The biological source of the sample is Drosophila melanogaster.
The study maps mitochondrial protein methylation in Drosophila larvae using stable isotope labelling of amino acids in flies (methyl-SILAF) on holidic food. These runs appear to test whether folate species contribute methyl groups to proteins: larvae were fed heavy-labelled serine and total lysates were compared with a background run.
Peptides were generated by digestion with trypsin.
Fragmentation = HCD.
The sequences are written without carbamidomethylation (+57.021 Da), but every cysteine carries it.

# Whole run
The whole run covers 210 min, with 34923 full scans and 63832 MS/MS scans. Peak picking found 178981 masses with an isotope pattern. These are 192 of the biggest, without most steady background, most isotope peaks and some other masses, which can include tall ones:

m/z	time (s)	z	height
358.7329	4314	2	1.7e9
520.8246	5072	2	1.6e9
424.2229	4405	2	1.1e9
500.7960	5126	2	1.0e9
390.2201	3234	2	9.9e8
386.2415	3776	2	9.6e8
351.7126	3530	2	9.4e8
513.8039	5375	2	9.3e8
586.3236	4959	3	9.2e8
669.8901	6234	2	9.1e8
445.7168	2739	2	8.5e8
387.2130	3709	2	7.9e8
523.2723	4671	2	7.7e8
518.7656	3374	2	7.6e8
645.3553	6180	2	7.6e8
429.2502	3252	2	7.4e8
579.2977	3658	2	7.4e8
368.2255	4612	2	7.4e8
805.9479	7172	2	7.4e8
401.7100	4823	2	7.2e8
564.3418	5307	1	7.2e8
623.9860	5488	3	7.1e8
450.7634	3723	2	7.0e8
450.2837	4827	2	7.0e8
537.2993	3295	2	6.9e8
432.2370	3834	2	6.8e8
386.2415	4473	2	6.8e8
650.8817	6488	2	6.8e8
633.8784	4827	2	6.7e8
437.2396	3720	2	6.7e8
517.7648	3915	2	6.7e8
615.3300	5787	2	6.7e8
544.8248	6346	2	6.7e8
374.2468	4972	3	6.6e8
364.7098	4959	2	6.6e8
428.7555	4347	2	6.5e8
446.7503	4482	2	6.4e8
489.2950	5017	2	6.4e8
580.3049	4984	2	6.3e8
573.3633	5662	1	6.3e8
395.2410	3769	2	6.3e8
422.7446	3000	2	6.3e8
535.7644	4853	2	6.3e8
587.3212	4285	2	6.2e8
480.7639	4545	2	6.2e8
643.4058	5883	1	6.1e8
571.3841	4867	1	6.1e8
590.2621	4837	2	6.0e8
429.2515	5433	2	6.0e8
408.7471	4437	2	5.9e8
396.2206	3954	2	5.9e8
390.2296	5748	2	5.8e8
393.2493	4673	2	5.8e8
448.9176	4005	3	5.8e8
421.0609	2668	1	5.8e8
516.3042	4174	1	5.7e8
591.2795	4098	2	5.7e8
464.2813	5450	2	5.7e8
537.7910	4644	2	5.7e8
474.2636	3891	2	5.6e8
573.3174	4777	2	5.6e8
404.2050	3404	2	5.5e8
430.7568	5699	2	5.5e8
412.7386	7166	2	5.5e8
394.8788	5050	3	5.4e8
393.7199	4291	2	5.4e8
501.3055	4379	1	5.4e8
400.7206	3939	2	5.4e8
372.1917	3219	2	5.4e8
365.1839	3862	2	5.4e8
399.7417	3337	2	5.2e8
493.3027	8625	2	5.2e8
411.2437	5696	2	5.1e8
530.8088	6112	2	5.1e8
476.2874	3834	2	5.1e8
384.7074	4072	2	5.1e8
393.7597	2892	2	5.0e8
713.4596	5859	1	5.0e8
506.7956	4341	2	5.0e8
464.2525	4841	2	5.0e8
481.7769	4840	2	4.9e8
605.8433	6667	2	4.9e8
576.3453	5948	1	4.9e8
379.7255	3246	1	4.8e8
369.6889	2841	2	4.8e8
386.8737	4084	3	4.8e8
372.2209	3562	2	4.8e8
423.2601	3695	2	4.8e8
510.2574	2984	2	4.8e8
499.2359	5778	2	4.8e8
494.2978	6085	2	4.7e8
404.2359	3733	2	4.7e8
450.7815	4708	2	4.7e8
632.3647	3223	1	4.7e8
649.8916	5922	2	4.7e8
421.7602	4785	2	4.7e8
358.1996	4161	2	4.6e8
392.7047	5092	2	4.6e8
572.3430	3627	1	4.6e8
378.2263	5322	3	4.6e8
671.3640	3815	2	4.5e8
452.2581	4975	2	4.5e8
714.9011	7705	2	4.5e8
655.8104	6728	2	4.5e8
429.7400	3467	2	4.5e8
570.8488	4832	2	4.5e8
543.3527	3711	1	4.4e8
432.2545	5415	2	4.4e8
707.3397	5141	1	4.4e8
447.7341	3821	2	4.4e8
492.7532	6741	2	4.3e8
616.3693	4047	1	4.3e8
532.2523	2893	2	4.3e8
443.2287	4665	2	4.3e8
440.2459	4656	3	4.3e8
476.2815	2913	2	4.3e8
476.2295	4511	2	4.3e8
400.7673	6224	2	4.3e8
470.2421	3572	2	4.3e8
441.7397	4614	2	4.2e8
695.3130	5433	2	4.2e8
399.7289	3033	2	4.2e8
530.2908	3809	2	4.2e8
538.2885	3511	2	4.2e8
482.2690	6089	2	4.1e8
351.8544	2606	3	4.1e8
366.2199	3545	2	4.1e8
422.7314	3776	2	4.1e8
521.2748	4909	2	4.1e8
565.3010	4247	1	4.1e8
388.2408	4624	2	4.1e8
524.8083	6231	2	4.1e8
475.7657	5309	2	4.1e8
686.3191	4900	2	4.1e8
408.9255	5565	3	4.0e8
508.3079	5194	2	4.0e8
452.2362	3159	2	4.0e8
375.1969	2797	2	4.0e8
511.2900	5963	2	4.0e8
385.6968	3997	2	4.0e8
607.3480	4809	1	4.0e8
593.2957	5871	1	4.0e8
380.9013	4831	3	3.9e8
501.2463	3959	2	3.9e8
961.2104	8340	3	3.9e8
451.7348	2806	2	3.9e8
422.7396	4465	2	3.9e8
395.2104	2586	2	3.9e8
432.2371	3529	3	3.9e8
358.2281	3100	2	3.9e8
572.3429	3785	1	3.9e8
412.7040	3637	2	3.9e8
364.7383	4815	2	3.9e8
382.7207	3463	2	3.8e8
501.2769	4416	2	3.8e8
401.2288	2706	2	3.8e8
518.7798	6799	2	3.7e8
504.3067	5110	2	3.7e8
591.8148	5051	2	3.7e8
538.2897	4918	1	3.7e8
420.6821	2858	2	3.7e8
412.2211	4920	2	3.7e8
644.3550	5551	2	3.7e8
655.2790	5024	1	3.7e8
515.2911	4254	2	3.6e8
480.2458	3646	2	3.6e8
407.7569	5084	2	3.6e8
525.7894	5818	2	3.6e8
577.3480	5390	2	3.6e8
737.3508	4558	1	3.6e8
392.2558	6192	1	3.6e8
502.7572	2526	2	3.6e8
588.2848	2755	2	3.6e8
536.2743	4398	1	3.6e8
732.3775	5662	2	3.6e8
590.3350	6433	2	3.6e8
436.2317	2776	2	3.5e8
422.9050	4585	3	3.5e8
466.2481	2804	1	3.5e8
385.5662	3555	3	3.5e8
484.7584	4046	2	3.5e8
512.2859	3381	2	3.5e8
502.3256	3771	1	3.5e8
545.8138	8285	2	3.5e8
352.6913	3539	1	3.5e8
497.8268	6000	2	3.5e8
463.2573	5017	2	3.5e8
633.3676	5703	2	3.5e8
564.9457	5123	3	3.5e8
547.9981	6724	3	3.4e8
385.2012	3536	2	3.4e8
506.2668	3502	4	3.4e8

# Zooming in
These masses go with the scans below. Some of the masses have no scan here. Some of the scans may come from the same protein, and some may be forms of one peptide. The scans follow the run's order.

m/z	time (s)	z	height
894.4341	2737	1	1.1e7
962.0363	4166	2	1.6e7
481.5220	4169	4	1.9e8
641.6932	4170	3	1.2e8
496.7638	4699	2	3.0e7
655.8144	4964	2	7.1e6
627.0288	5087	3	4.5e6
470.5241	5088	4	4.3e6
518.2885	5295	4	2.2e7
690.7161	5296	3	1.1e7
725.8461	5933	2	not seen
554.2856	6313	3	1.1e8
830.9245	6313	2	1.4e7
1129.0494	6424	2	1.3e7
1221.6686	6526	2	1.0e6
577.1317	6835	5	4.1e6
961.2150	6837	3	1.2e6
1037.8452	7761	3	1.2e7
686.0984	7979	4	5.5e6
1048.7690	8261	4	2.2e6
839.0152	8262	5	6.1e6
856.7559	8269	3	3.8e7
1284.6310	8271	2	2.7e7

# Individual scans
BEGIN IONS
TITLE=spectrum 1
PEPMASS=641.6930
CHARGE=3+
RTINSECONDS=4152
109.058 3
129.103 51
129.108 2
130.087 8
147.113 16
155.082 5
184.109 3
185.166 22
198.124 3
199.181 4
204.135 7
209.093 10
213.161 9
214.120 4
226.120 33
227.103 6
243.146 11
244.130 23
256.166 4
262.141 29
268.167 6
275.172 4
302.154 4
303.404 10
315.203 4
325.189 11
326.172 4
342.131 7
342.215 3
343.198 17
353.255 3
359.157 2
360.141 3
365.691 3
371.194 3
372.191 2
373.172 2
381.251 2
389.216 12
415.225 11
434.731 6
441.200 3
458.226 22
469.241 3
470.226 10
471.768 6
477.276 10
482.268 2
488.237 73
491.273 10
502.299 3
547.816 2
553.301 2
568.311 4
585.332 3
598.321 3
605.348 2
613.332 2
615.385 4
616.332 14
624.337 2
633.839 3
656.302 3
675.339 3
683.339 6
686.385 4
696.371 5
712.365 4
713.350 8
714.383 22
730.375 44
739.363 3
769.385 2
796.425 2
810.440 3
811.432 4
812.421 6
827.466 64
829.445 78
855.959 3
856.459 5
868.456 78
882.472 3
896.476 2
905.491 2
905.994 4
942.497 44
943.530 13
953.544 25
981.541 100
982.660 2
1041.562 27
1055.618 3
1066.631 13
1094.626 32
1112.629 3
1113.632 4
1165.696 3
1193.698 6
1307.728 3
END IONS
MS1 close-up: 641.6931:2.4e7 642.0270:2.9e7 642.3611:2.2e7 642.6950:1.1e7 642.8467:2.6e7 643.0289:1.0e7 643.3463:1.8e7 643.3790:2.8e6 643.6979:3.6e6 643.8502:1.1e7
Proposed sequence: IVDRETPGLIVNKPEDK [high, 99%]
Annotated peaks: {"129.103": "y1-H2O", "130.087": "y1-NH3", "147.113": "y1", "155.082": "internal PG", "185.166": "a2", "209.093": "internal PE-H2O", "213.161": "b2", "214.120": "internal VN", "227.103": "internal PE", "243.146": "internal NK", "244.130": "y2-H2O", "262.141": "y2", "268.167": "internal PGL", "342.131": "internal PED", "342.215": "internal VNK", "365.691": "y6^2", "373.172": "y3-H2O", "381.251": "internal PGLI", "415.225": "y7^2", "434.731": "b8^2", "469.241": "internal NKPE", "470.226": "y4-H2O", "471.768": "y8^2", "482.268": "b9-H2O^2", "488.237": "y4", "491.273": "b9^2", "547.816": "b10^2", "598.321": "y5-H2O", "605.348": "y11^2", "613.332": "b5", "616.332": "y5", "686.385": "a6", "696.371": "b6-H2O", "712.365": "y6-H2O", "713.350": "y6-NH3", "714.383": "b6", "730.375": "y6", "811.432": "b7", "812.421": "y7-NH3", "829.445": "y7", "855.959": "y15^2", "856.459": "y15^2 isotope", "868.456": "b8", "905.491": "y16^2", "905.994": "y16^2 isotope", "953.544": "a9", "981.541": "b9", "1055.618": "y9", "1066.631": "a10", "1094.626": "b10", "1112.629": "y10", "1113.632": "y10 isotope", "1165.696": "a11", "1193.698": "b11", "1307.728": "b12"}

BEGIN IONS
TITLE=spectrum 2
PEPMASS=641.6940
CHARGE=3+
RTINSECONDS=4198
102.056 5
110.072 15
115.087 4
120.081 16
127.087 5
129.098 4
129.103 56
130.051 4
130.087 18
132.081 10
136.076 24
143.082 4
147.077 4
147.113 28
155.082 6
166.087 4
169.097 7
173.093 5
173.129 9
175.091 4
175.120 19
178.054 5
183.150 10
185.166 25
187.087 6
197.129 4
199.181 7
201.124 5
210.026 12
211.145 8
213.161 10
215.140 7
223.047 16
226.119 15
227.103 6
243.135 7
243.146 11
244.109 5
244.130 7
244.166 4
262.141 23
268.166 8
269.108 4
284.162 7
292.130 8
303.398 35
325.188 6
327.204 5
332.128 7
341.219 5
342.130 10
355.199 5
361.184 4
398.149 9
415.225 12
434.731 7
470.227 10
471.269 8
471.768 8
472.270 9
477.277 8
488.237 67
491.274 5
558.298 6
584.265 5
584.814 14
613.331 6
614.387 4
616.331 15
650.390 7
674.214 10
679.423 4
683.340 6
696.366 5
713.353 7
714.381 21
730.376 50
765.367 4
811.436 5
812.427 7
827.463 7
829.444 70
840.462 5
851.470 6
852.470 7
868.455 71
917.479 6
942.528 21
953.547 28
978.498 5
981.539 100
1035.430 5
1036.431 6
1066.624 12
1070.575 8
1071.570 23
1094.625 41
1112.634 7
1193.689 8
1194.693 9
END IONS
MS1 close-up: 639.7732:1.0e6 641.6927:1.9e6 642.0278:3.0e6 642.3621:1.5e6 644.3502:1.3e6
The same precursor as scan 1. Shared peaks include scan 1's y2, y4, y5, y6, y7, y7^2, y8^2 and y10.
Proposed sequence: IVDRETPGLIVNKPEDK [high, 99%]
Annotated peaks: {"102.056": "Imm-E", "127.087": "internal PG-CO", "129.103": "y1-H2O", "130.087": "y1-NH3", "147.113": "y1", "155.082": "internal PG", "185.166": "a2", "213.161": "b2", "227.103": "internal PE", "243.146": "internal NK", "244.130": "y2-H2O", "262.141": "y2", "268.166": "internal PGL", "327.204": "internal IVN", "342.130": "internal PED", "355.199": "internal KPE", "415.225": "y7^2", "434.731": "b8^2", "470.227": "y4-H2O", "471.768": "y8^2", "472.270": "y8^2 isotope", "488.237": "y4", "491.274": "b9^2", "613.331": "b5", "616.331": "y5", "696.366": "b6-H2O", "713.353": "y6-NH3", "714.381": "b6", "730.376": "y6", "811.436": "b7", "829.444": "y7", "840.462": "a8", "868.455": "b8", "942.528": "y8", "953.547": "a9", "981.539": "b9", "1066.624": "a10", "1094.625": "b10", "1112.634": "y10", "1193.689": "b11", "1194.693": "b11 isotope"}

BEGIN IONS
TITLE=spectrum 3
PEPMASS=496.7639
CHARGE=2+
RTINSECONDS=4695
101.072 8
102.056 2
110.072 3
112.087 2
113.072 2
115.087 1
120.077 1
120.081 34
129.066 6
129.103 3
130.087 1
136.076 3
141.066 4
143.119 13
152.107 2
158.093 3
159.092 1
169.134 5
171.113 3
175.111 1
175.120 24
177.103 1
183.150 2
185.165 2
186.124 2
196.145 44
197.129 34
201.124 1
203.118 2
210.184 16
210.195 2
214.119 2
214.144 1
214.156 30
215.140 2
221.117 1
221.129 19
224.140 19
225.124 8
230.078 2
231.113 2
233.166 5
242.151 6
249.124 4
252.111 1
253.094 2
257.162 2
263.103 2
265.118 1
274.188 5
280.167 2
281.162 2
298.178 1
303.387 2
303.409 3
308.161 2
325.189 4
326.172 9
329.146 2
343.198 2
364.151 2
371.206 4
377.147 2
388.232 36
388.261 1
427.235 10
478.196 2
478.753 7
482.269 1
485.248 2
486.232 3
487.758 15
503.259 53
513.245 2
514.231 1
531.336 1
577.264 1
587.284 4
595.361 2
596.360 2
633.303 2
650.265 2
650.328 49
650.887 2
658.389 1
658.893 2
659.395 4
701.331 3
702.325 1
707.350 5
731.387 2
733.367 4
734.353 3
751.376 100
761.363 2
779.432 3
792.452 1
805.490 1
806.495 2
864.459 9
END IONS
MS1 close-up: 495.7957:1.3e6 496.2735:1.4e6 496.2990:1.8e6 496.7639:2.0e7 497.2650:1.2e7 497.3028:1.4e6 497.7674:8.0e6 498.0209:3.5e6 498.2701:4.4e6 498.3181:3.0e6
Proposed sequence: QLTFDNVR [high, 99%]
Annotated peaks: {"101.072": "a1", "112.087": "Imm-R-NH3", "120.081": "Imm-F", "158.093": "y1-NH3", "175.120": "y1", "186.124": "internal NV-CO", "197.129": "internal LT-H2O", "214.119": "internal NV", "214.156": "a2", "215.140": "internal LT", "221.129": "internal TF-CO", "224.140": "b2-H2O", "225.124": "b2-NH3", "230.078": "internal DN", "231.113": "internal TF-H2O", "242.151": "b2", "249.124": "internal TF", "257.162": "y2-NH3", "263.103": "internal FD", "274.188": "y2", "325.189": "b3-H2O", "326.172": "b3-NH3", "329.146": "internal DNV", "343.198": "b3", "364.151": "internal TFD", "371.206": "y3-NH3", "377.147": "internal FDN", "388.232": "y3", "478.196": "internal TFDN", "485.248": "y4-H2O", "486.232": "y4-NH3", "487.758": "parent-H2O^2", "503.259": "y4", "587.284": "b5-H2O", "633.303": "y5-NH3", "650.328": "y5", "701.331": "b6-H2O", "733.367": "y6-H2O", "734.353": "y6-NH3", "751.376": "y6", "864.459": "y7"}

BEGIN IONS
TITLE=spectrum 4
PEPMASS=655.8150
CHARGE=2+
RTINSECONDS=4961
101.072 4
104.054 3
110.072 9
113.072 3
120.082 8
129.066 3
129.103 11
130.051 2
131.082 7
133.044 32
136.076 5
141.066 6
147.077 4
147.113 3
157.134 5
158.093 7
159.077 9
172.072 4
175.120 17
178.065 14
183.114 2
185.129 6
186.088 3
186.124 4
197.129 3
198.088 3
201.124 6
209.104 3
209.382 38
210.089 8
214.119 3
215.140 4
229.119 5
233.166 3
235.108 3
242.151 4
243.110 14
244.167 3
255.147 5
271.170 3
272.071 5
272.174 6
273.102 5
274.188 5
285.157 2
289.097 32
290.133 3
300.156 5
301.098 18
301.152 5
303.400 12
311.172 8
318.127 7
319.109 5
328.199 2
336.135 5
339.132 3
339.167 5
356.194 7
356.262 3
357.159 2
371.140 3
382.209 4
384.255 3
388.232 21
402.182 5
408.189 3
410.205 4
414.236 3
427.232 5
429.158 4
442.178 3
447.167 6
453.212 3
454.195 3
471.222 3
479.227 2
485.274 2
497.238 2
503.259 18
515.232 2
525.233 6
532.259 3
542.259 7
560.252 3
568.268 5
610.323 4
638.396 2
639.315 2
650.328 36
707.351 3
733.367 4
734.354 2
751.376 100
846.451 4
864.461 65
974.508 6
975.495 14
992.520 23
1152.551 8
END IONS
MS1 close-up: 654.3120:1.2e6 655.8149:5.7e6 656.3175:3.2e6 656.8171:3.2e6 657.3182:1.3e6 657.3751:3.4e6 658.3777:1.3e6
Against scan 3, this peptide measures about 318.10 Da heavier. The peaks in common include scan 3's y1, y2, y3, y4, y5, y6 and y7. Moved by the same mass: that scan's b2 to 560.252 (b5 here).
Proposed sequence: GTCQLTFDNVR [high, 99%]
Annotated peaks: {"101.072": "Imm-Q", "120.082": "Imm-F", "131.082": "a2", "133.044": "Imm-C(cam)", "141.066": "b2-H2O", "158.093": "y1-NH3", "159.077": "b2", "175.120": "y1", "186.124": "internal NV-CO", "197.129": "internal LT-H2O", "214.119": "internal NV", "215.140": "internal LT", "242.151": "internal QL", "274.188": "y2", "289.097": "internal CQ", "301.098": "b3-H2O", "319.109": "b3", "388.232": "y3", "402.182": "internal CQL", "429.158": "b4-H2O", "447.167": "b4", "503.259": "y4", "532.259": "a5", "560.252": "b5", "568.268": "y9-NH3^2", "650.328": "y5", "733.367": "y6-H2O", "734.354": "y6-NH3", "751.376": "y6", "846.451": "y7-H2O", "864.461": "y7", "974.508": "y8-H2O", "975.495": "y8-NH3", "992.520": "y8", "1152.551": "y9"}

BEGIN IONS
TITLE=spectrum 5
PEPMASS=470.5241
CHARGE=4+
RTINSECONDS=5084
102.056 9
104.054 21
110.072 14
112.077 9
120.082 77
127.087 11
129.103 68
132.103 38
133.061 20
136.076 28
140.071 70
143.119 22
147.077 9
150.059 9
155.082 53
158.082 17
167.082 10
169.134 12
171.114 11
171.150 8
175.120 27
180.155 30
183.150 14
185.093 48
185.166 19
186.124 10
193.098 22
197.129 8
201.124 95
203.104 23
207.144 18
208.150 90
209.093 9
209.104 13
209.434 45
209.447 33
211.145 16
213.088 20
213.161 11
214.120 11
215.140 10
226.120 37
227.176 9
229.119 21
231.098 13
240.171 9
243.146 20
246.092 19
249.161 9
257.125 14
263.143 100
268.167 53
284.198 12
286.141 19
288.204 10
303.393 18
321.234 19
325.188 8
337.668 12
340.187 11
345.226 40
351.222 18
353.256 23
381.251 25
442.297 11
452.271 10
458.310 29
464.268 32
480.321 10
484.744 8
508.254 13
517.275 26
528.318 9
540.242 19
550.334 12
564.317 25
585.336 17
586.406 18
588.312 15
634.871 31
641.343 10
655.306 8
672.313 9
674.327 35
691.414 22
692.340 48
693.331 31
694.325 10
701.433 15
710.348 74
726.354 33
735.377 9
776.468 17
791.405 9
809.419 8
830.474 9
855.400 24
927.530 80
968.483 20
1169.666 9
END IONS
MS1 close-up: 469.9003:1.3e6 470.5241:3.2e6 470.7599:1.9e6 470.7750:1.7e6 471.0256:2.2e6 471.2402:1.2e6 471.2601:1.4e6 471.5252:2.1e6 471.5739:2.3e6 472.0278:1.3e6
Proposed sequence: ETPGLIVNKPEDKLGIR [high, 99%]
Annotated peaks: {"102.056": "a1", "175.120": "y1", "203.104": "a2", "213.088": "b2-H2O", "231.098": "b2", "288.204": "y2", "345.226": "y3", "351.222": "y6^2", "458.310": "y4", "464.268": "y8^2", "528.318": "y9^2", "550.334": "y15^3", "585.336": "y10^2", "586.406": "y5", "634.871": "y11^2", "691.414": "y12^2", "701.433": "y6", "776.468": "y14^2", "830.474": "y7", "927.530": "y8", "1169.666": "y10"}

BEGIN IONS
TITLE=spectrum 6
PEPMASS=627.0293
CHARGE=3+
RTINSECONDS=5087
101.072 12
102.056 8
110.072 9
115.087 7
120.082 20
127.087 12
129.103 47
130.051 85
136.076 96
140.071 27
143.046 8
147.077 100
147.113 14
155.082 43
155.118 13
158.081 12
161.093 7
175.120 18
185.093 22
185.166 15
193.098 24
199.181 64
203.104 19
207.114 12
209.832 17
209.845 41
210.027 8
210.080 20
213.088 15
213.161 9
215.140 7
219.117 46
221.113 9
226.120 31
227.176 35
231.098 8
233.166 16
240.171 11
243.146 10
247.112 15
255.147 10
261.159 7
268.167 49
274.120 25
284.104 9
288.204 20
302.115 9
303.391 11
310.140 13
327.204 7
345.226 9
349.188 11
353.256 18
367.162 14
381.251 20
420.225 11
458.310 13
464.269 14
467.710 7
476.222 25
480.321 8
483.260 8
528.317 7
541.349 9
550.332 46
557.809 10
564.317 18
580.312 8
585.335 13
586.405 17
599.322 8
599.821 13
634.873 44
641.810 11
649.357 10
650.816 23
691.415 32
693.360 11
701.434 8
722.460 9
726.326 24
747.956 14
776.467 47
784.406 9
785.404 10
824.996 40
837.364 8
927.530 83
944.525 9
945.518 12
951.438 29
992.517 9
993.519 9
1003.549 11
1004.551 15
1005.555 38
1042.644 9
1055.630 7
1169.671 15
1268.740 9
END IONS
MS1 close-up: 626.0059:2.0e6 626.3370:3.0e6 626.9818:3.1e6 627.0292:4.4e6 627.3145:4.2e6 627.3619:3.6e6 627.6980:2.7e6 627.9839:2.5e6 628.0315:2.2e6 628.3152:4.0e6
Same neutral mass as scan 5, in a different charge state and at about the same time. Shared peaks include that scan's y8^2, y9^2, y10, y10^2, y11^2, y12^2, y14^2 and y15^3.
Proposed sequence: ETPGLIVNKPEDKLGIR [high, 99%]
Annotated peaks: {"102.056": "a1", "175.120": "y1", "203.104": "a2", "213.088": "b2-H2O", "231.098": "b2", "268.167": "internal PGL", "288.204": "y2", "310.140": "b3-H2O", "327.204": "internal IVN", "345.226": "y3", "367.162": "b4-H2O", "381.251": "internal PGLI", "458.310": "y4", "464.269": "y8^2", "480.321": "internal PGLIV", "528.317": "y9^2", "550.332": "y15^3", "585.335": "y10^2", "586.405": "y5", "634.873": "y11^2", "691.415": "y12^2", "701.434": "y6", "747.956": "y13^2", "776.467": "y14^2", "824.996": "y15^2", "927.530": "y8", "1055.630": "y9", "1169.671": "y10", "1268.740": "y11"}

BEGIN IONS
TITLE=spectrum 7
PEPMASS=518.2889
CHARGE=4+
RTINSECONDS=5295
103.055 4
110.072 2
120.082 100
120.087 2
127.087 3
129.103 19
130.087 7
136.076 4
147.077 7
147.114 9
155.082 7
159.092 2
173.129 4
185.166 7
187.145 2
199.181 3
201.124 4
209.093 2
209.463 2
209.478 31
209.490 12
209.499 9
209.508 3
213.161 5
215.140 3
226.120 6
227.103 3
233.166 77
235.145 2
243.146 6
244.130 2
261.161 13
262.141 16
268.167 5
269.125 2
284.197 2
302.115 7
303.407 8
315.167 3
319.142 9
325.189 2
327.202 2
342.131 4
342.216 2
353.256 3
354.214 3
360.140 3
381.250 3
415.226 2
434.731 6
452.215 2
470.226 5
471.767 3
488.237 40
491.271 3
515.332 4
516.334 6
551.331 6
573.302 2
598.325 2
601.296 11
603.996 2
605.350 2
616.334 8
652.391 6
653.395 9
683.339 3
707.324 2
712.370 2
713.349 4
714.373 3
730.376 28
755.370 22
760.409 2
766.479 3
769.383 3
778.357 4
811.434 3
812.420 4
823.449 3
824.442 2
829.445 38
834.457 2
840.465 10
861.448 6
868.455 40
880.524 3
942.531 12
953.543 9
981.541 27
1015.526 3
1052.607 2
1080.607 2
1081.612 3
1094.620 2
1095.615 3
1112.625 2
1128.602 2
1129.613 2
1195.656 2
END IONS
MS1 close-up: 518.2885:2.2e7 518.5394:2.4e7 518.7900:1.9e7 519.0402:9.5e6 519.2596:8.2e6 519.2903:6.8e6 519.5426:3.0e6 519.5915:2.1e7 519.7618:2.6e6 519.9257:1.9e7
Against scan 2, the neutral mass is about 147.07 Da heavier. Recurring here: scan 2's y4, y5, y6, y7, y7^2, y8, y8^2 and y10. Shifted by that mass: scan 2's b5 to 760.409 (b6 here), b6 to 861.448 (b7 here), b8 to 1015.526 (b9 here), b9 to 1128.602 (b10 here).
Proposed sequence: FIVDRETPGLIVNKPEDK [high, 99%]
Annotated peaks: {"120.082": "Imm-F", "127.087": "internal PG-CO", "129.103": "y1-H2O", "130.087": "y1-NH3", "147.114": "y1", "155.082": "internal PG", "185.166": "internal IV-CO", "209.093": "internal PE-H2O", "213.161": "internal IV", "227.103": "internal PE", "233.166": "a2", "243.146": "b2-H2O", "244.130": "y6^3", "261.161": "b2", "262.141": "y2", "268.167": "internal PGL", "284.197": "internal GLI", "327.202": "internal IVN", "342.131": "internal PED", "342.216": "b3-H2O", "381.250": "internal PGLI", "415.226": "y7^2", "470.226": "y4-H2O", "471.767": "y8^2", "488.237": "y4", "598.325": "y5-H2O", "603.996": "y16^3", "605.350": "y11^2", "616.334": "y5", "712.370": "y6-H2O", "713.349": "y6-NH3", "730.376": "y6", "760.409": "b6", "811.434": "y7-H2O", "812.420": "y7-NH3", "829.445": "y7", "861.448": "b7", "942.531": "y8", "1015.526": "b9", "1094.620": "y10-H2O", "1095.615": "y10-NH3", "1112.625": "y10", "1128.602": "b10", "1129.613": "b10 isotope"}

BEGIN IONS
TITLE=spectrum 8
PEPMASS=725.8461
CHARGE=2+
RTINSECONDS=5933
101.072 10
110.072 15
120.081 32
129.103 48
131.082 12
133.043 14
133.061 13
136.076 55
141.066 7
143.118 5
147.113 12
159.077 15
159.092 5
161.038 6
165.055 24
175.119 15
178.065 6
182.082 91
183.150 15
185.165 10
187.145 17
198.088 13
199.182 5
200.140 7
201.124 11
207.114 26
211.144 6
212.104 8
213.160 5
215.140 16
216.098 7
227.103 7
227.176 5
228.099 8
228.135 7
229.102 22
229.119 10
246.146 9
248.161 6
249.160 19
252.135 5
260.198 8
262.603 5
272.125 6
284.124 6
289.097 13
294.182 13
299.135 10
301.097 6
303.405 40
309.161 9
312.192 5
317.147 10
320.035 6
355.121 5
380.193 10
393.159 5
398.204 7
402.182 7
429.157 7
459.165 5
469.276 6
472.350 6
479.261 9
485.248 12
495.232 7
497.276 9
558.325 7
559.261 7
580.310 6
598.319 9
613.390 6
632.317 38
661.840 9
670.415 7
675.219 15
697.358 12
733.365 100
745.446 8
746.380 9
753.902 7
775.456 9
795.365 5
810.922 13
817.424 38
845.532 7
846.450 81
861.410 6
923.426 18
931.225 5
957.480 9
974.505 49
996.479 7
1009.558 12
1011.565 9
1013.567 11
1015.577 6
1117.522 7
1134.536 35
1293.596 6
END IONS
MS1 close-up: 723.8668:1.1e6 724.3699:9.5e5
Proposed sequence: ASGTCQLTFD(-h2o)NVR [fairly high, 85%]
Annotated peaks: {"101.072": "Imm-Q", "120.081": "Imm-F", "131.082": "a2", "133.043": "Imm-C(cam)", "141.066": "b2-H2O", "159.077": "b2", "175.119": "y1", "198.088": "b3-H2O", "216.098": "b3", "299.135": "b4-H2O", "317.147": "b4", "402.182": "internal CQL", "459.165": "b5-H2O", "485.248": "y4", "559.261": "y9-NH3^2", "632.317": "y5", "733.365": "y6", "846.450": "y7", "957.480": "y8-NH3", "974.505": "y8", "1117.522": "y9-NH3", "1134.536": "y9"}

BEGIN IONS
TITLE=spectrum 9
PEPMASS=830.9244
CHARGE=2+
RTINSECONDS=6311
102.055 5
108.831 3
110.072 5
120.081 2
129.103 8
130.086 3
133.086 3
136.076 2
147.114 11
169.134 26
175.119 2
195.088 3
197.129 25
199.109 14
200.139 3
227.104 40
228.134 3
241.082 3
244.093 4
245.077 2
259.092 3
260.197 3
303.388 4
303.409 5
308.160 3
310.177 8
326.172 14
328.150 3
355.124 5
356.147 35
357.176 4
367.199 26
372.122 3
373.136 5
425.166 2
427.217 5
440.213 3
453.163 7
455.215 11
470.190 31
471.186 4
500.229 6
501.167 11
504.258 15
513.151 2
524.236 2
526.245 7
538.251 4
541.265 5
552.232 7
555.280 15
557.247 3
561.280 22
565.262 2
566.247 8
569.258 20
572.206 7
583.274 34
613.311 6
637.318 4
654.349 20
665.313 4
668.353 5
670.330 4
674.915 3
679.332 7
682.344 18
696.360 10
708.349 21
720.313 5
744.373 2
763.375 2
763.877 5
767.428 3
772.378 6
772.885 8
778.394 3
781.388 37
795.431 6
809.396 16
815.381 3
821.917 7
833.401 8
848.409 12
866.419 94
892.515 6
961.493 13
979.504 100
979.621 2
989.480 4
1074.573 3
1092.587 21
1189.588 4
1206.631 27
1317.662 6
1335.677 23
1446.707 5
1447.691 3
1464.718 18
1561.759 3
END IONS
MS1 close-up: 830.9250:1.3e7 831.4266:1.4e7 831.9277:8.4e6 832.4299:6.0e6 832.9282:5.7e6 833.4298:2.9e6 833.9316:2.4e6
Proposed sequence: VPEENILGTFGHGYK [high, 99%]
Annotated peaks: {"102.055": "Imm-E", "110.072": "Imm-H", "120.081": "Imm-F", "129.103": "y1-H2O", "130.086": "y1-NH3", "136.076": "Imm-Y", "147.114": "y1", "169.134": "a2", "195.088": "internal GH", "197.129": "b2", "199.109": "internal PE-CO", "200.139": "internal NI-CO", "227.104": "internal PE", "228.134": "internal NI", "241.082": "internal EE-H2O", "244.093": "internal EN", "259.092": "internal EE", "308.160": "b3-H2O", "310.177": "y2", "326.172": "b3", "355.124": "internal EEN-H2O", "356.147": "internal PEE", "357.176": "internal ENI", "367.199": "y3", "373.136": "internal EEN", "427.217": "a4", "455.215": "b4", "470.190": "internal PEEN", "504.258": "y4", "541.265": "a5", "552.232": "b5-NH3", "561.280": "y5", "569.258": "b5", "583.274": "internal PEENI", "654.349": "a6", "665.313": "b6-NH3", "682.344": "b6", "696.360": "internal PEENIL", "708.349": "y6", "767.428": "a7", "772.378": "y14-H2O^2", "772.885": "y14-H2O^2 isotope", "778.394": "b7-NH3", "781.388": "y14^2", "795.431": "b7", "809.396": "y7", "821.917": "parent-H2O^2", "848.409": "y8-H2O", "866.419": "y8", "961.493": "y9-H2O", "979.504": "y9", "1074.573": "y10-H2O", "1092.587": "y10", "1206.631": "y11", "1317.662": "y12-H2O", "1335.677": "y12", "1446.707": "y13-H2O", "1447.691": "y13-NH3", "1464.718": "y13", "1561.759": "y14"}

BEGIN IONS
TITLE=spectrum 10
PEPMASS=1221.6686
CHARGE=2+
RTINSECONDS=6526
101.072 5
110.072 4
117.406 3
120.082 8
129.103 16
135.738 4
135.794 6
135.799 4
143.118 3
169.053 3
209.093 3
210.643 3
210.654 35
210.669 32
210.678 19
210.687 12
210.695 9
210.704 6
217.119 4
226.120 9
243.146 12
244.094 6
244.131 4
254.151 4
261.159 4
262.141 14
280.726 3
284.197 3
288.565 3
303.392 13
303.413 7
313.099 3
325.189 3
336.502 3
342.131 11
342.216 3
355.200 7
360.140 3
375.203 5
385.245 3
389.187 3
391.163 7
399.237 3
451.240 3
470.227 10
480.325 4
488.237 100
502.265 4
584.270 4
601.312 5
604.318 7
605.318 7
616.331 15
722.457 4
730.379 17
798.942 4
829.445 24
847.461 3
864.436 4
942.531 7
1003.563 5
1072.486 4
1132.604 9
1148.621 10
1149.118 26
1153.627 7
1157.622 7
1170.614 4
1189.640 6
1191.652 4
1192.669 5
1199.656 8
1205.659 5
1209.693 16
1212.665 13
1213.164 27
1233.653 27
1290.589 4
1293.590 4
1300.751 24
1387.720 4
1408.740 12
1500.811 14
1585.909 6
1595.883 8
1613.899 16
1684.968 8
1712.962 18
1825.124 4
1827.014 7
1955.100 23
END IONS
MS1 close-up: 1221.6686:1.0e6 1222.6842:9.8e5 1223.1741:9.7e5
Compared with scan 7, the neutral mass is about 372.20 Da heavier. The peaks in common include that scan's y2, y4, y5, y6, y7 and y8. Moved by the same mass: scan 7's b6 to 1132.604 (b10 here), b7 to 1233.653 (b11 here), b9 to 1387.720 (b13 here), b10 to 1500.811 (b14 here).
Proposed sequence: GITTFIVDRETPGLIVNKPEDK [high, 99%]
Annotated peaks: {"120.082": "Imm-F", "129.103": "y1-H2O", "143.118": "a2", "243.146": "internal NK", "244.131": "y2-H2O", "254.151": "b3-H2O", "261.159": "internal FI", "262.141": "y2", "284.197": "internal GLI", "342.131": "internal PED", "342.216": "internal VNK", "355.200": "b4-H2O", "470.227": "y4-H2O", "488.237": "y4", "502.265": "b5-H2O", "616.331": "y5", "730.379": "y6", "798.942": "b15-NH3^2", "829.445": "y7", "847.461": "b8", "942.531": "y8", "1003.563": "b9", "1132.604": "b10", "1148.621": "b21^2", "1149.118": "b21^2 isotope", "1192.669": "y11-NH3", "1205.659": "a11", "1209.693": "y11", "1212.665": "parent-H2O^2", "1213.164": "parent-NH3^2", "1233.653": "b11", "1387.720": "b13", "1500.811": "b14", "1585.909": "a15", "1595.883": "y14", "1613.899": "b15", "1684.968": "a16", "1712.962": "b16", "1827.014": "b17", "1955.100": "b18"}

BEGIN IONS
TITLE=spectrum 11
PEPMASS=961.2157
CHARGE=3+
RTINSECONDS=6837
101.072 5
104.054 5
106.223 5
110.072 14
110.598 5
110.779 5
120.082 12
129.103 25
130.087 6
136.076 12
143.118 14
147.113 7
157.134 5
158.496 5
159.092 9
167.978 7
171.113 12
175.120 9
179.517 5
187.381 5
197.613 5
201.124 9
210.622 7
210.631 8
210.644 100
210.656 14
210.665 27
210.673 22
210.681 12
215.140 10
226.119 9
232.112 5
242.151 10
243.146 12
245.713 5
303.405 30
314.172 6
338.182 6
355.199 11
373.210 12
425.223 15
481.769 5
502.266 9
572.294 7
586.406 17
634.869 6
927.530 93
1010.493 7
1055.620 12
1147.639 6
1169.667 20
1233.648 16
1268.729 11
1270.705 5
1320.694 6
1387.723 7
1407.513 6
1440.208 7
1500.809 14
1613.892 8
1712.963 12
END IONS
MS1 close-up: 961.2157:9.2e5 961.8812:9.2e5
Against scan 10, the neutral mass is about 439.30 Da heavier. Shared peaks include scan 10's b11, b13, b14, b15 and b16. Shifted by that mass: scan 10's y4 to 927.530 (y8 here), y5 to 1055.620 (y9 here), y6 to 1169.667 (y10 here), y7 to 1268.729 (y11 here).
Proposed sequence: GITTFIVDRETPGLIVNKPEDKLGIR [fairly high, 90%]
Annotated peaks: {"120.082": "Imm-F", "143.118": "a2", "171.113": "b2", "175.120": "y1", "355.199": "b4-H2O", "373.210": "b4", "502.266": "b5-H2O", "586.406": "y5", "634.869": "y11^2", "927.530": "y8", "1055.620": "y9", "1169.667": "y10", "1233.648": "b11", "1268.729": "y11", "1387.723": "b13", "1500.809": "b14", "1613.892": "b15", "1712.963": "b16"}

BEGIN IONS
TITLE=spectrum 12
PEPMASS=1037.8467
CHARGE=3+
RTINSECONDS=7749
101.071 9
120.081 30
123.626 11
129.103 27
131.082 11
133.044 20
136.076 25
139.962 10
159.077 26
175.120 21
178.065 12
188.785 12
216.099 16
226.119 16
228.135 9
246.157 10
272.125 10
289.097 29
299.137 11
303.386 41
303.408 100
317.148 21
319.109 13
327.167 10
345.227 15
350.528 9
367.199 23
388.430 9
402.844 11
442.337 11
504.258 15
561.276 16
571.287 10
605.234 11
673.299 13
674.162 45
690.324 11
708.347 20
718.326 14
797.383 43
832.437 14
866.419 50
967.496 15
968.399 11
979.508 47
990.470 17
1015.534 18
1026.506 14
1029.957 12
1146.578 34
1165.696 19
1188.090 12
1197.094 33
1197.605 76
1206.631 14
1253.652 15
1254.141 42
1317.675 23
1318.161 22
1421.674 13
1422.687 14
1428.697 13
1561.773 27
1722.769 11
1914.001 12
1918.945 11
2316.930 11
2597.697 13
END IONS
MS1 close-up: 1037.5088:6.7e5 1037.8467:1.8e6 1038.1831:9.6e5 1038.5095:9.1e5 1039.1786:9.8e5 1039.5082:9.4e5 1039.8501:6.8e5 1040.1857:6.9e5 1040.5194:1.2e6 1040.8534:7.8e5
Proposed sequence: ASGTCQLTFDNVRVPEENILGTFGHGYK via the M+1 peak [high, 99%]
Annotated peaks: {"101.071": "Imm-Q", "120.081": "Imm-F", "129.103": "y1-H2O", "131.082": "a2", "133.044": "Imm-C(cam)", "136.076": "Imm-Y", "159.077": "b2", "216.099": "b3", "299.137": "b4-H2O", "317.148": "b4", "319.109": "internal GTC", "367.199": "y3", "504.258": "y4", "561.276": "y5", "605.234": "b6", "690.324": "a7", "708.347": "y6", "718.326": "b7", "866.419": "y8", "979.508": "y9", "1015.534": "y18^2", "1146.578": "y20^2", "1188.090": "y21-H2O^2", "1197.094": "y21^2", "1197.605": "y21^2 isotope", "1206.631": "y11", "1253.652": "y22^2", "1317.675": "y23^2", "1561.773": "y14"}

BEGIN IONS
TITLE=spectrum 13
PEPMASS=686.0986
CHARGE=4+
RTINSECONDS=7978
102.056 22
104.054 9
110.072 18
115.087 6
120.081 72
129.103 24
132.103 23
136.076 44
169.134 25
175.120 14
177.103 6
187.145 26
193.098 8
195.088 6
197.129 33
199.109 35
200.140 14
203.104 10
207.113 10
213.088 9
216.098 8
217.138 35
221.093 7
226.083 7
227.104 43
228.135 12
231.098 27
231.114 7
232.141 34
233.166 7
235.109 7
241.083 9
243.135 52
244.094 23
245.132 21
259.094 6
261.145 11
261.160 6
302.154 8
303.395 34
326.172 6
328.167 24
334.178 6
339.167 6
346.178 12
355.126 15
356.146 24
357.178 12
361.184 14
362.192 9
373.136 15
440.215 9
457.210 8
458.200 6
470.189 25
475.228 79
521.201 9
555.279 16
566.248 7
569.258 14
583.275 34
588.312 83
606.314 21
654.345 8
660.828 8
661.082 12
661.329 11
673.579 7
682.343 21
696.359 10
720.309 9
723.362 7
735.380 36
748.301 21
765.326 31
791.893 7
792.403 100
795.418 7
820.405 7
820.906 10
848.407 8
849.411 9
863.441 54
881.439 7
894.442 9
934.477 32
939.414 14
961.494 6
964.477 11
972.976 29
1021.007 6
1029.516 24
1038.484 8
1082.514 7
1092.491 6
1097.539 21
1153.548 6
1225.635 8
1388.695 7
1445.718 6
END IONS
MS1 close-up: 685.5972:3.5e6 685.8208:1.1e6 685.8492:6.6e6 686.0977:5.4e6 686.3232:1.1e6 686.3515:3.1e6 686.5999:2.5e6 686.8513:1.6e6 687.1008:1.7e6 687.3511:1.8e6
Proposed sequence: VPEENILGTFGHGYKYAAGFLNEGR via the M+2 peak [high, 99%]
Annotated peaks: {"102.056": "Imm-E", "110.072": "Imm-H", "120.081": "Imm-F", "136.076": "Imm-Y", "169.134": "a2", "175.120": "y1", "193.098": "internal GY-CO", "195.088": "internal GH", "197.129": "b2", "199.109": "internal PE-CO", "200.140": "internal NI-CO", "207.113": "internal YA-CO", "216.098": "internal EN-CO", "221.093": "internal GY", "226.083": "internal EN-H2O", "227.104": "internal PE", "228.135": "internal NI", "231.098": "internal EE-CO", "232.141": "y2", "233.166": "internal FL-CO", "235.109": "internal YA", "241.083": "internal EE-H2O", "244.094": "internal EN", "259.094": "internal EE", "261.160": "internal FL", "326.172": "b3", "339.167": "internal ENI-H2O", "355.126": "internal EEN-H2O", "356.146": "internal PEE", "357.178": "internal ENI", "361.184": "y3", "373.136": "internal EEN", "458.200": "y4-NH3", "470.189": "internal PEEN", "475.228": "y4", "569.258": "b5", "583.275": "internal PEENI", "588.312": "y5", "654.345": "a6", "660.828": "y24^4", "661.082": "y24^4 isotope", "661.329": "y24^4 2nd isotope", "682.343": "b6", "696.359": "internal PEENIL", "723.362": "y13^2", "735.380": "y6", "791.893": "y14^2", "792.403": "y7", "820.405": "y15^2", "820.906": "y15^2 isotope", "863.441": "y8", "894.442": "b16-H2O^2", "934.477": "y9", "972.976": "y18^2", "1021.007": "y19-NH3^2", "1029.516": "y19^2", "1097.539": "y10", "1225.635": "y11", "1388.695": "y12", "1445.718": "y13"}

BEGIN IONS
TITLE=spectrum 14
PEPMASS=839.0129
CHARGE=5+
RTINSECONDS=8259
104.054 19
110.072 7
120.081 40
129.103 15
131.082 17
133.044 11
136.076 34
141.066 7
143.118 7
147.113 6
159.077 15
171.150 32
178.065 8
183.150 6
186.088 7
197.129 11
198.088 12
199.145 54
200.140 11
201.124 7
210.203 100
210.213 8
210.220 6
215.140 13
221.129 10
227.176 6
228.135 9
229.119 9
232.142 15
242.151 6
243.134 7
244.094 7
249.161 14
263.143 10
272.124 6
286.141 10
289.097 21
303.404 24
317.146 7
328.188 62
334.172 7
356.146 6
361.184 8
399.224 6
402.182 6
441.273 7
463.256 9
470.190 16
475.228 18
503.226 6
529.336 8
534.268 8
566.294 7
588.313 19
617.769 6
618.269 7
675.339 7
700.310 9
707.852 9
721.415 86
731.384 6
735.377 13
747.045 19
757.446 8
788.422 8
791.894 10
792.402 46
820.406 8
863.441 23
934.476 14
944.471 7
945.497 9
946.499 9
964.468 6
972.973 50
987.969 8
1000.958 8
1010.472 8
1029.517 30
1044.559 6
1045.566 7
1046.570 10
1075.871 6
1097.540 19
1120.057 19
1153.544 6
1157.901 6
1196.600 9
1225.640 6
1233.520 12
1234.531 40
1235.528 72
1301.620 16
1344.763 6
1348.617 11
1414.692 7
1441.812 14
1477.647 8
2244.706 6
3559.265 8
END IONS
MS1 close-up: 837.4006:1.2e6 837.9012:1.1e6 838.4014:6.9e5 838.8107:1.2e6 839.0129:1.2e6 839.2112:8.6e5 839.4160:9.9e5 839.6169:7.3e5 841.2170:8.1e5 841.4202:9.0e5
Proposed sequence: ASGTCQLTFDNVRVPEENILGTFGHGYKYAAGFLNEGR via the M+2 peak [very low, 30%] / ASGTCQLTFDN(deam)VRVPEENILGTFGHGYKYAAGFLNEGR via the M+1 peak [very low, 30%] / ASGTCQLTFDNVRVPEEN(deam)ILGTFGHGYKYAAGFLNEGR via the M+1 peak [very low, 30%]
Annotated peaks (first sequence): {"110.072": "Imm-H", "120.081": "Imm-F", "131.082": "a2", "133.044": "Imm-C(cam)", "136.076": "Imm-Y", "141.066": "b2-H2O", "159.077": "b2", "198.088": "b3-H2O", "232.142": "y2", "317.146": "b4", "356.146": "internal PEE", "361.184": "y3", "402.182": "internal CQL", "470.190": "internal PEEN", "475.228": "y4", "503.226": "internal TCQL", "588.313": "y5", "700.310": "b7-H2O", "735.377": "y6", "791.894": "y14^2", "792.402": "y7", "820.406": "y15^2", "863.441": "y8", "934.476": "y9", "944.471": "y17^2", "964.468": "y18-NH3^2", "972.973": "y18^2", "1000.958": "b18-H2O^2", "1029.517": "y19^2", "1097.540": "y10", "1157.901": "y31^3", "1225.640": "y11"}

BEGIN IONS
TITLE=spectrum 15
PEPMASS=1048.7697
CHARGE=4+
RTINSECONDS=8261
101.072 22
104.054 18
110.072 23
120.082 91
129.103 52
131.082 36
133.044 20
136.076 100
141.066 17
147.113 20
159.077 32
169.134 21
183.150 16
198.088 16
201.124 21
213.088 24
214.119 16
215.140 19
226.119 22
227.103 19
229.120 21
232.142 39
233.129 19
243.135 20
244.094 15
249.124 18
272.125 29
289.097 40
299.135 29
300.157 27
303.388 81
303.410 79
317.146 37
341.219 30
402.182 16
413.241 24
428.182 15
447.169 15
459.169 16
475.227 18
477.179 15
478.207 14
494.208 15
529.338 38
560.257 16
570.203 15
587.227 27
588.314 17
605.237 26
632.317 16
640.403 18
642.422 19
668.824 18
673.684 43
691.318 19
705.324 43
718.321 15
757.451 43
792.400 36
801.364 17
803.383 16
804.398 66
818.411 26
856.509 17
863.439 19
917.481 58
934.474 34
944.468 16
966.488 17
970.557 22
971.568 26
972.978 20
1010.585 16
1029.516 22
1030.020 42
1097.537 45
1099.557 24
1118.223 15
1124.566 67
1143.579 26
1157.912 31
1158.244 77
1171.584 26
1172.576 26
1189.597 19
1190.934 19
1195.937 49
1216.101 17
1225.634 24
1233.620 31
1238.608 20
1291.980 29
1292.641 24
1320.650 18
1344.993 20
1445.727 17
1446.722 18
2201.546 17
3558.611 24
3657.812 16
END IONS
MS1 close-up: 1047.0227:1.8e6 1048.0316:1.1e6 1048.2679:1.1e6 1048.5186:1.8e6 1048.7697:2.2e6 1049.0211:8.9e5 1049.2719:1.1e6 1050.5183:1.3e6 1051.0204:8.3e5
Proposed sequence: ASGTCQLTFDNVRVPEENILGTFGHGYKYAAGFLNEGR via the M+3 peak [fairly high, 85%]
Annotated peaks: {"101.072": "Imm-Q", "110.072": "Imm-H", "120.082": "Imm-F", "131.082": "a2", "133.044": "Imm-C(cam)", "136.076": "Imm-Y", "141.066": "b2-H2O", "159.077": "b2", "198.088": "b3-H2O", "232.142": "y2", "299.135": "b4-H2O", "317.146": "b4", "341.219": "internal NIL", "402.182": "internal CQL", "447.169": "internal GTCQ", "459.169": "b5-H2O", "475.227": "y4", "477.179": "b5", "587.227": "b6-H2O", "588.314": "y5", "605.237": "b6", "718.321": "b7", "792.400": "y7", "801.364": "b8-H2O", "863.439": "y8", "934.474": "y9", "944.468": "y17^2", "972.978": "y18^2", "1029.516": "y19^2", "1030.020": "y19^2 isotope", "1097.537": "y10", "1157.912": "y31^3", "1158.244": "y31^3 isotope", "1225.634": "y11", "1320.650": "y24^2", "1445.727": "y13", "1446.722": "y13 isotope"}

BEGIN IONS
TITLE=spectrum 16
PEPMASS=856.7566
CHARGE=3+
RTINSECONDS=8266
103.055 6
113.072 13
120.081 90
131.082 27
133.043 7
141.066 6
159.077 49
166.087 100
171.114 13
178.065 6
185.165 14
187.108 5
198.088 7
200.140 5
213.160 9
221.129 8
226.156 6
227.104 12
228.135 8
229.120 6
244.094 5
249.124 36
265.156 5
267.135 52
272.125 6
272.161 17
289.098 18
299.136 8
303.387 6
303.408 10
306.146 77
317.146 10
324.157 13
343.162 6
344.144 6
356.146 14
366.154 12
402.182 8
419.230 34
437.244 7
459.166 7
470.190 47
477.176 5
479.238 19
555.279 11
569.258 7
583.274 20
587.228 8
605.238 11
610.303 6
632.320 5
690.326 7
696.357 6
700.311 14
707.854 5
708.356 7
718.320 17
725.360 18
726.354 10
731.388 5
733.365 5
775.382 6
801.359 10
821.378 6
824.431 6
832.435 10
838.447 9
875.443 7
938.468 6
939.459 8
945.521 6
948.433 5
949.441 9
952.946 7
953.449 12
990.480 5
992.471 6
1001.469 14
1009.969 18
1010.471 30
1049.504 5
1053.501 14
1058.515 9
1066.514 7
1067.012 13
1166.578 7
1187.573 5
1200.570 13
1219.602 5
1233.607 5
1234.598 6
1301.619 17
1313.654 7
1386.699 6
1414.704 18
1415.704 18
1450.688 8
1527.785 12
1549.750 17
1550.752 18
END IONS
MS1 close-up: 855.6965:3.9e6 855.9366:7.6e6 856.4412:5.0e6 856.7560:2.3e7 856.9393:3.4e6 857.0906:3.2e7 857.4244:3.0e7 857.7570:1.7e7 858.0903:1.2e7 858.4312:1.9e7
Proposed sequence: ASGTCQLTFDNVRVPEENILGTF [high, 99%]
Annotated peaks: {"120.081": "Imm-F", "131.082": "a2", "133.043": "Imm-C(cam)", "141.066": "b2-H2O", "159.077": "b2", "166.087": "y1", "171.114": "internal LG", "198.088": "b3-H2O", "200.140": "internal NI-CO", "227.104": "internal PE", "228.135": "internal NI", "244.094": "internal EN", "249.124": "y2-H2O", "267.135": "y2", "272.161": "internal LGT", "289.098": "internal CQ", "299.136": "b4-H2O", "306.146": "y3-H2O", "317.146": "b4", "324.157": "y3", "356.146": "internal PEE", "402.182": "internal CQL", "419.230": "y4-H2O", "437.244": "y4", "459.166": "b5-H2O", "470.190": "internal PEEN", "477.176": "b5", "583.274": "internal PEENI", "587.228": "b6-H2O", "605.238": "b6", "690.326": "a7", "696.357": "internal PEENIL", "700.311": "b7-H2O", "718.320": "b7", "775.382": "b14^2", "801.359": "b8-H2O", "875.443": "y15^2", "948.433": "b9-H2O", "952.946": "b17^2", "953.449": "b17^2 isotope", "1009.969": "b18^2", "1010.471": "b18^2 isotope", "1066.514": "b19^2", "1067.012": "b19^2 isotope", "1450.688": "b13", "1549.750": "b14", "1550.752": "b14 isotope"}

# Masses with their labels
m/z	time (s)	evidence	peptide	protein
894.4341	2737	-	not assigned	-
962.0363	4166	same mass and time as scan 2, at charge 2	IVDRETPGLIVNKPEDK	Short/branched chain specific acyl-CoA dehydrogenase, mitochondrial (Q9VVU1)
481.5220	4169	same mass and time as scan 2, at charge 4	IVDRETPGLIVNKPEDK	Short/branched chain specific acyl-CoA dehydrogenase, mitochondrial (Q9VVU1)
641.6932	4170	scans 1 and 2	IVDRETPGLIVNKPEDK	Short/branched chain specific acyl-CoA dehydrogenase, mitochondrial (Q9VVU1)
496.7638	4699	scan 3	QLTFDNVR	Short/branched chain specific acyl-CoA dehydrogenase, mitochondrial (Q9VVU1)
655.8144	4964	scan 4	GTCQLTFDNVR	Short/branched chain specific acyl-CoA dehydrogenase, mitochondrial (Q9VVU1)
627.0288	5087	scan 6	ETPGLIVNKPEDKLGIR	Short/branched chain specific acyl-CoA dehydrogenase, mitochondrial (Q9VVU1)
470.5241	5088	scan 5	ETPGLIVNKPEDKLGIR	Short/branched chain specific acyl-CoA dehydrogenase, mitochondrial (Q9VVU1)
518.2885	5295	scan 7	FIVDRETPGLIVNKPEDK	Short/branched chain specific acyl-CoA dehydrogenase, mitochondrial (Q9VVU1)
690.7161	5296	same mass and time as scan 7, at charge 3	FIVDRETPGLIVNKPEDK	Short/branched chain specific acyl-CoA dehydrogenase, mitochondrial (Q9VVU1)
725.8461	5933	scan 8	ASGTCQLTFD(-h2o)NVR	Short/branched chain specific acyl-CoA dehydrogenase, mitochondrial (Q9VVU1)
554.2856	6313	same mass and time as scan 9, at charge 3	VPEENILGTFGHGYK	Short/branched chain specific acyl-CoA dehydrogenase, mitochondrial (Q9VVU1)
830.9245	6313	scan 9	VPEENILGTFGHGYK	Short/branched chain specific acyl-CoA dehydrogenase, mitochondrial (Q9VVU1)
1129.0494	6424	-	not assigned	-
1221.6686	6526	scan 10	GITTFIVDRETPGLIVNKPEDK	Short/branched chain specific acyl-CoA dehydrogenase, mitochondrial (Q9VVU1)
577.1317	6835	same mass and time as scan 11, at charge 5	GITTFIVDRETPGLIVNKPEDKLGIR	Short/branched chain specific acyl-CoA dehydrogenase, mitochondrial (Q9VVU1)
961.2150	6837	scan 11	GITTFIVDRETPGLIVNKPEDKLGIR	Short/branched chain specific acyl-CoA dehydrogenase, mitochondrial (Q9VVU1)
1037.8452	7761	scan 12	ASGTCQLTFDNVRVPEENILGTFGHGYK via the M+1 peak	Short/branched chain specific acyl-CoA dehydrogenase, mitochondrial (Q9VVU1)
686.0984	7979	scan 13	VPEENILGTFGHGYKYAAGFLNEGR via the M+2 peak	Short/branched chain specific acyl-CoA dehydrogenase, mitochondrial (Q9VVU1)
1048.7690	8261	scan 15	ASGTCQLTFDNVRVPEENILGTFGHGYKYAAGFLNEGR via the M+3 peak	Short/branched chain specific acyl-CoA dehydrogenase, mitochondrial (Q9VVU1)
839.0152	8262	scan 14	ASGTCQLTFDNVRVPEENILGTFGHGYKYAAGFLNEGR via the M+2 peak (uncertain)	Short/branched chain specific acyl-CoA dehydrogenase, mitochondrial (Q9VVU1)
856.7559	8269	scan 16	ASGTCQLTFDNVRVPEENILGTF	Short/branched chain specific acyl-CoA dehydrogenase, mitochondrial (Q9VVU1)
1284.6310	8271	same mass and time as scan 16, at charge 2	ASGTCQLTFDNVRVPEENILGTF	Short/branched chain specific acyl-CoA dehydrogenase, mitochondrial (Q9VVU1)

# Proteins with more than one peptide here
- Scans 1, 2, 3, 4, 5, 6, 7, 8, 9, 10, 11, 12, 13, 14, 15 and 16: 13 peptides of Short/branched chain specific acyl-CoA dehydrogenase, mitochondrial (GH07925p, Q9VVU1). These scans cover residues 211-274 of its 414 residues.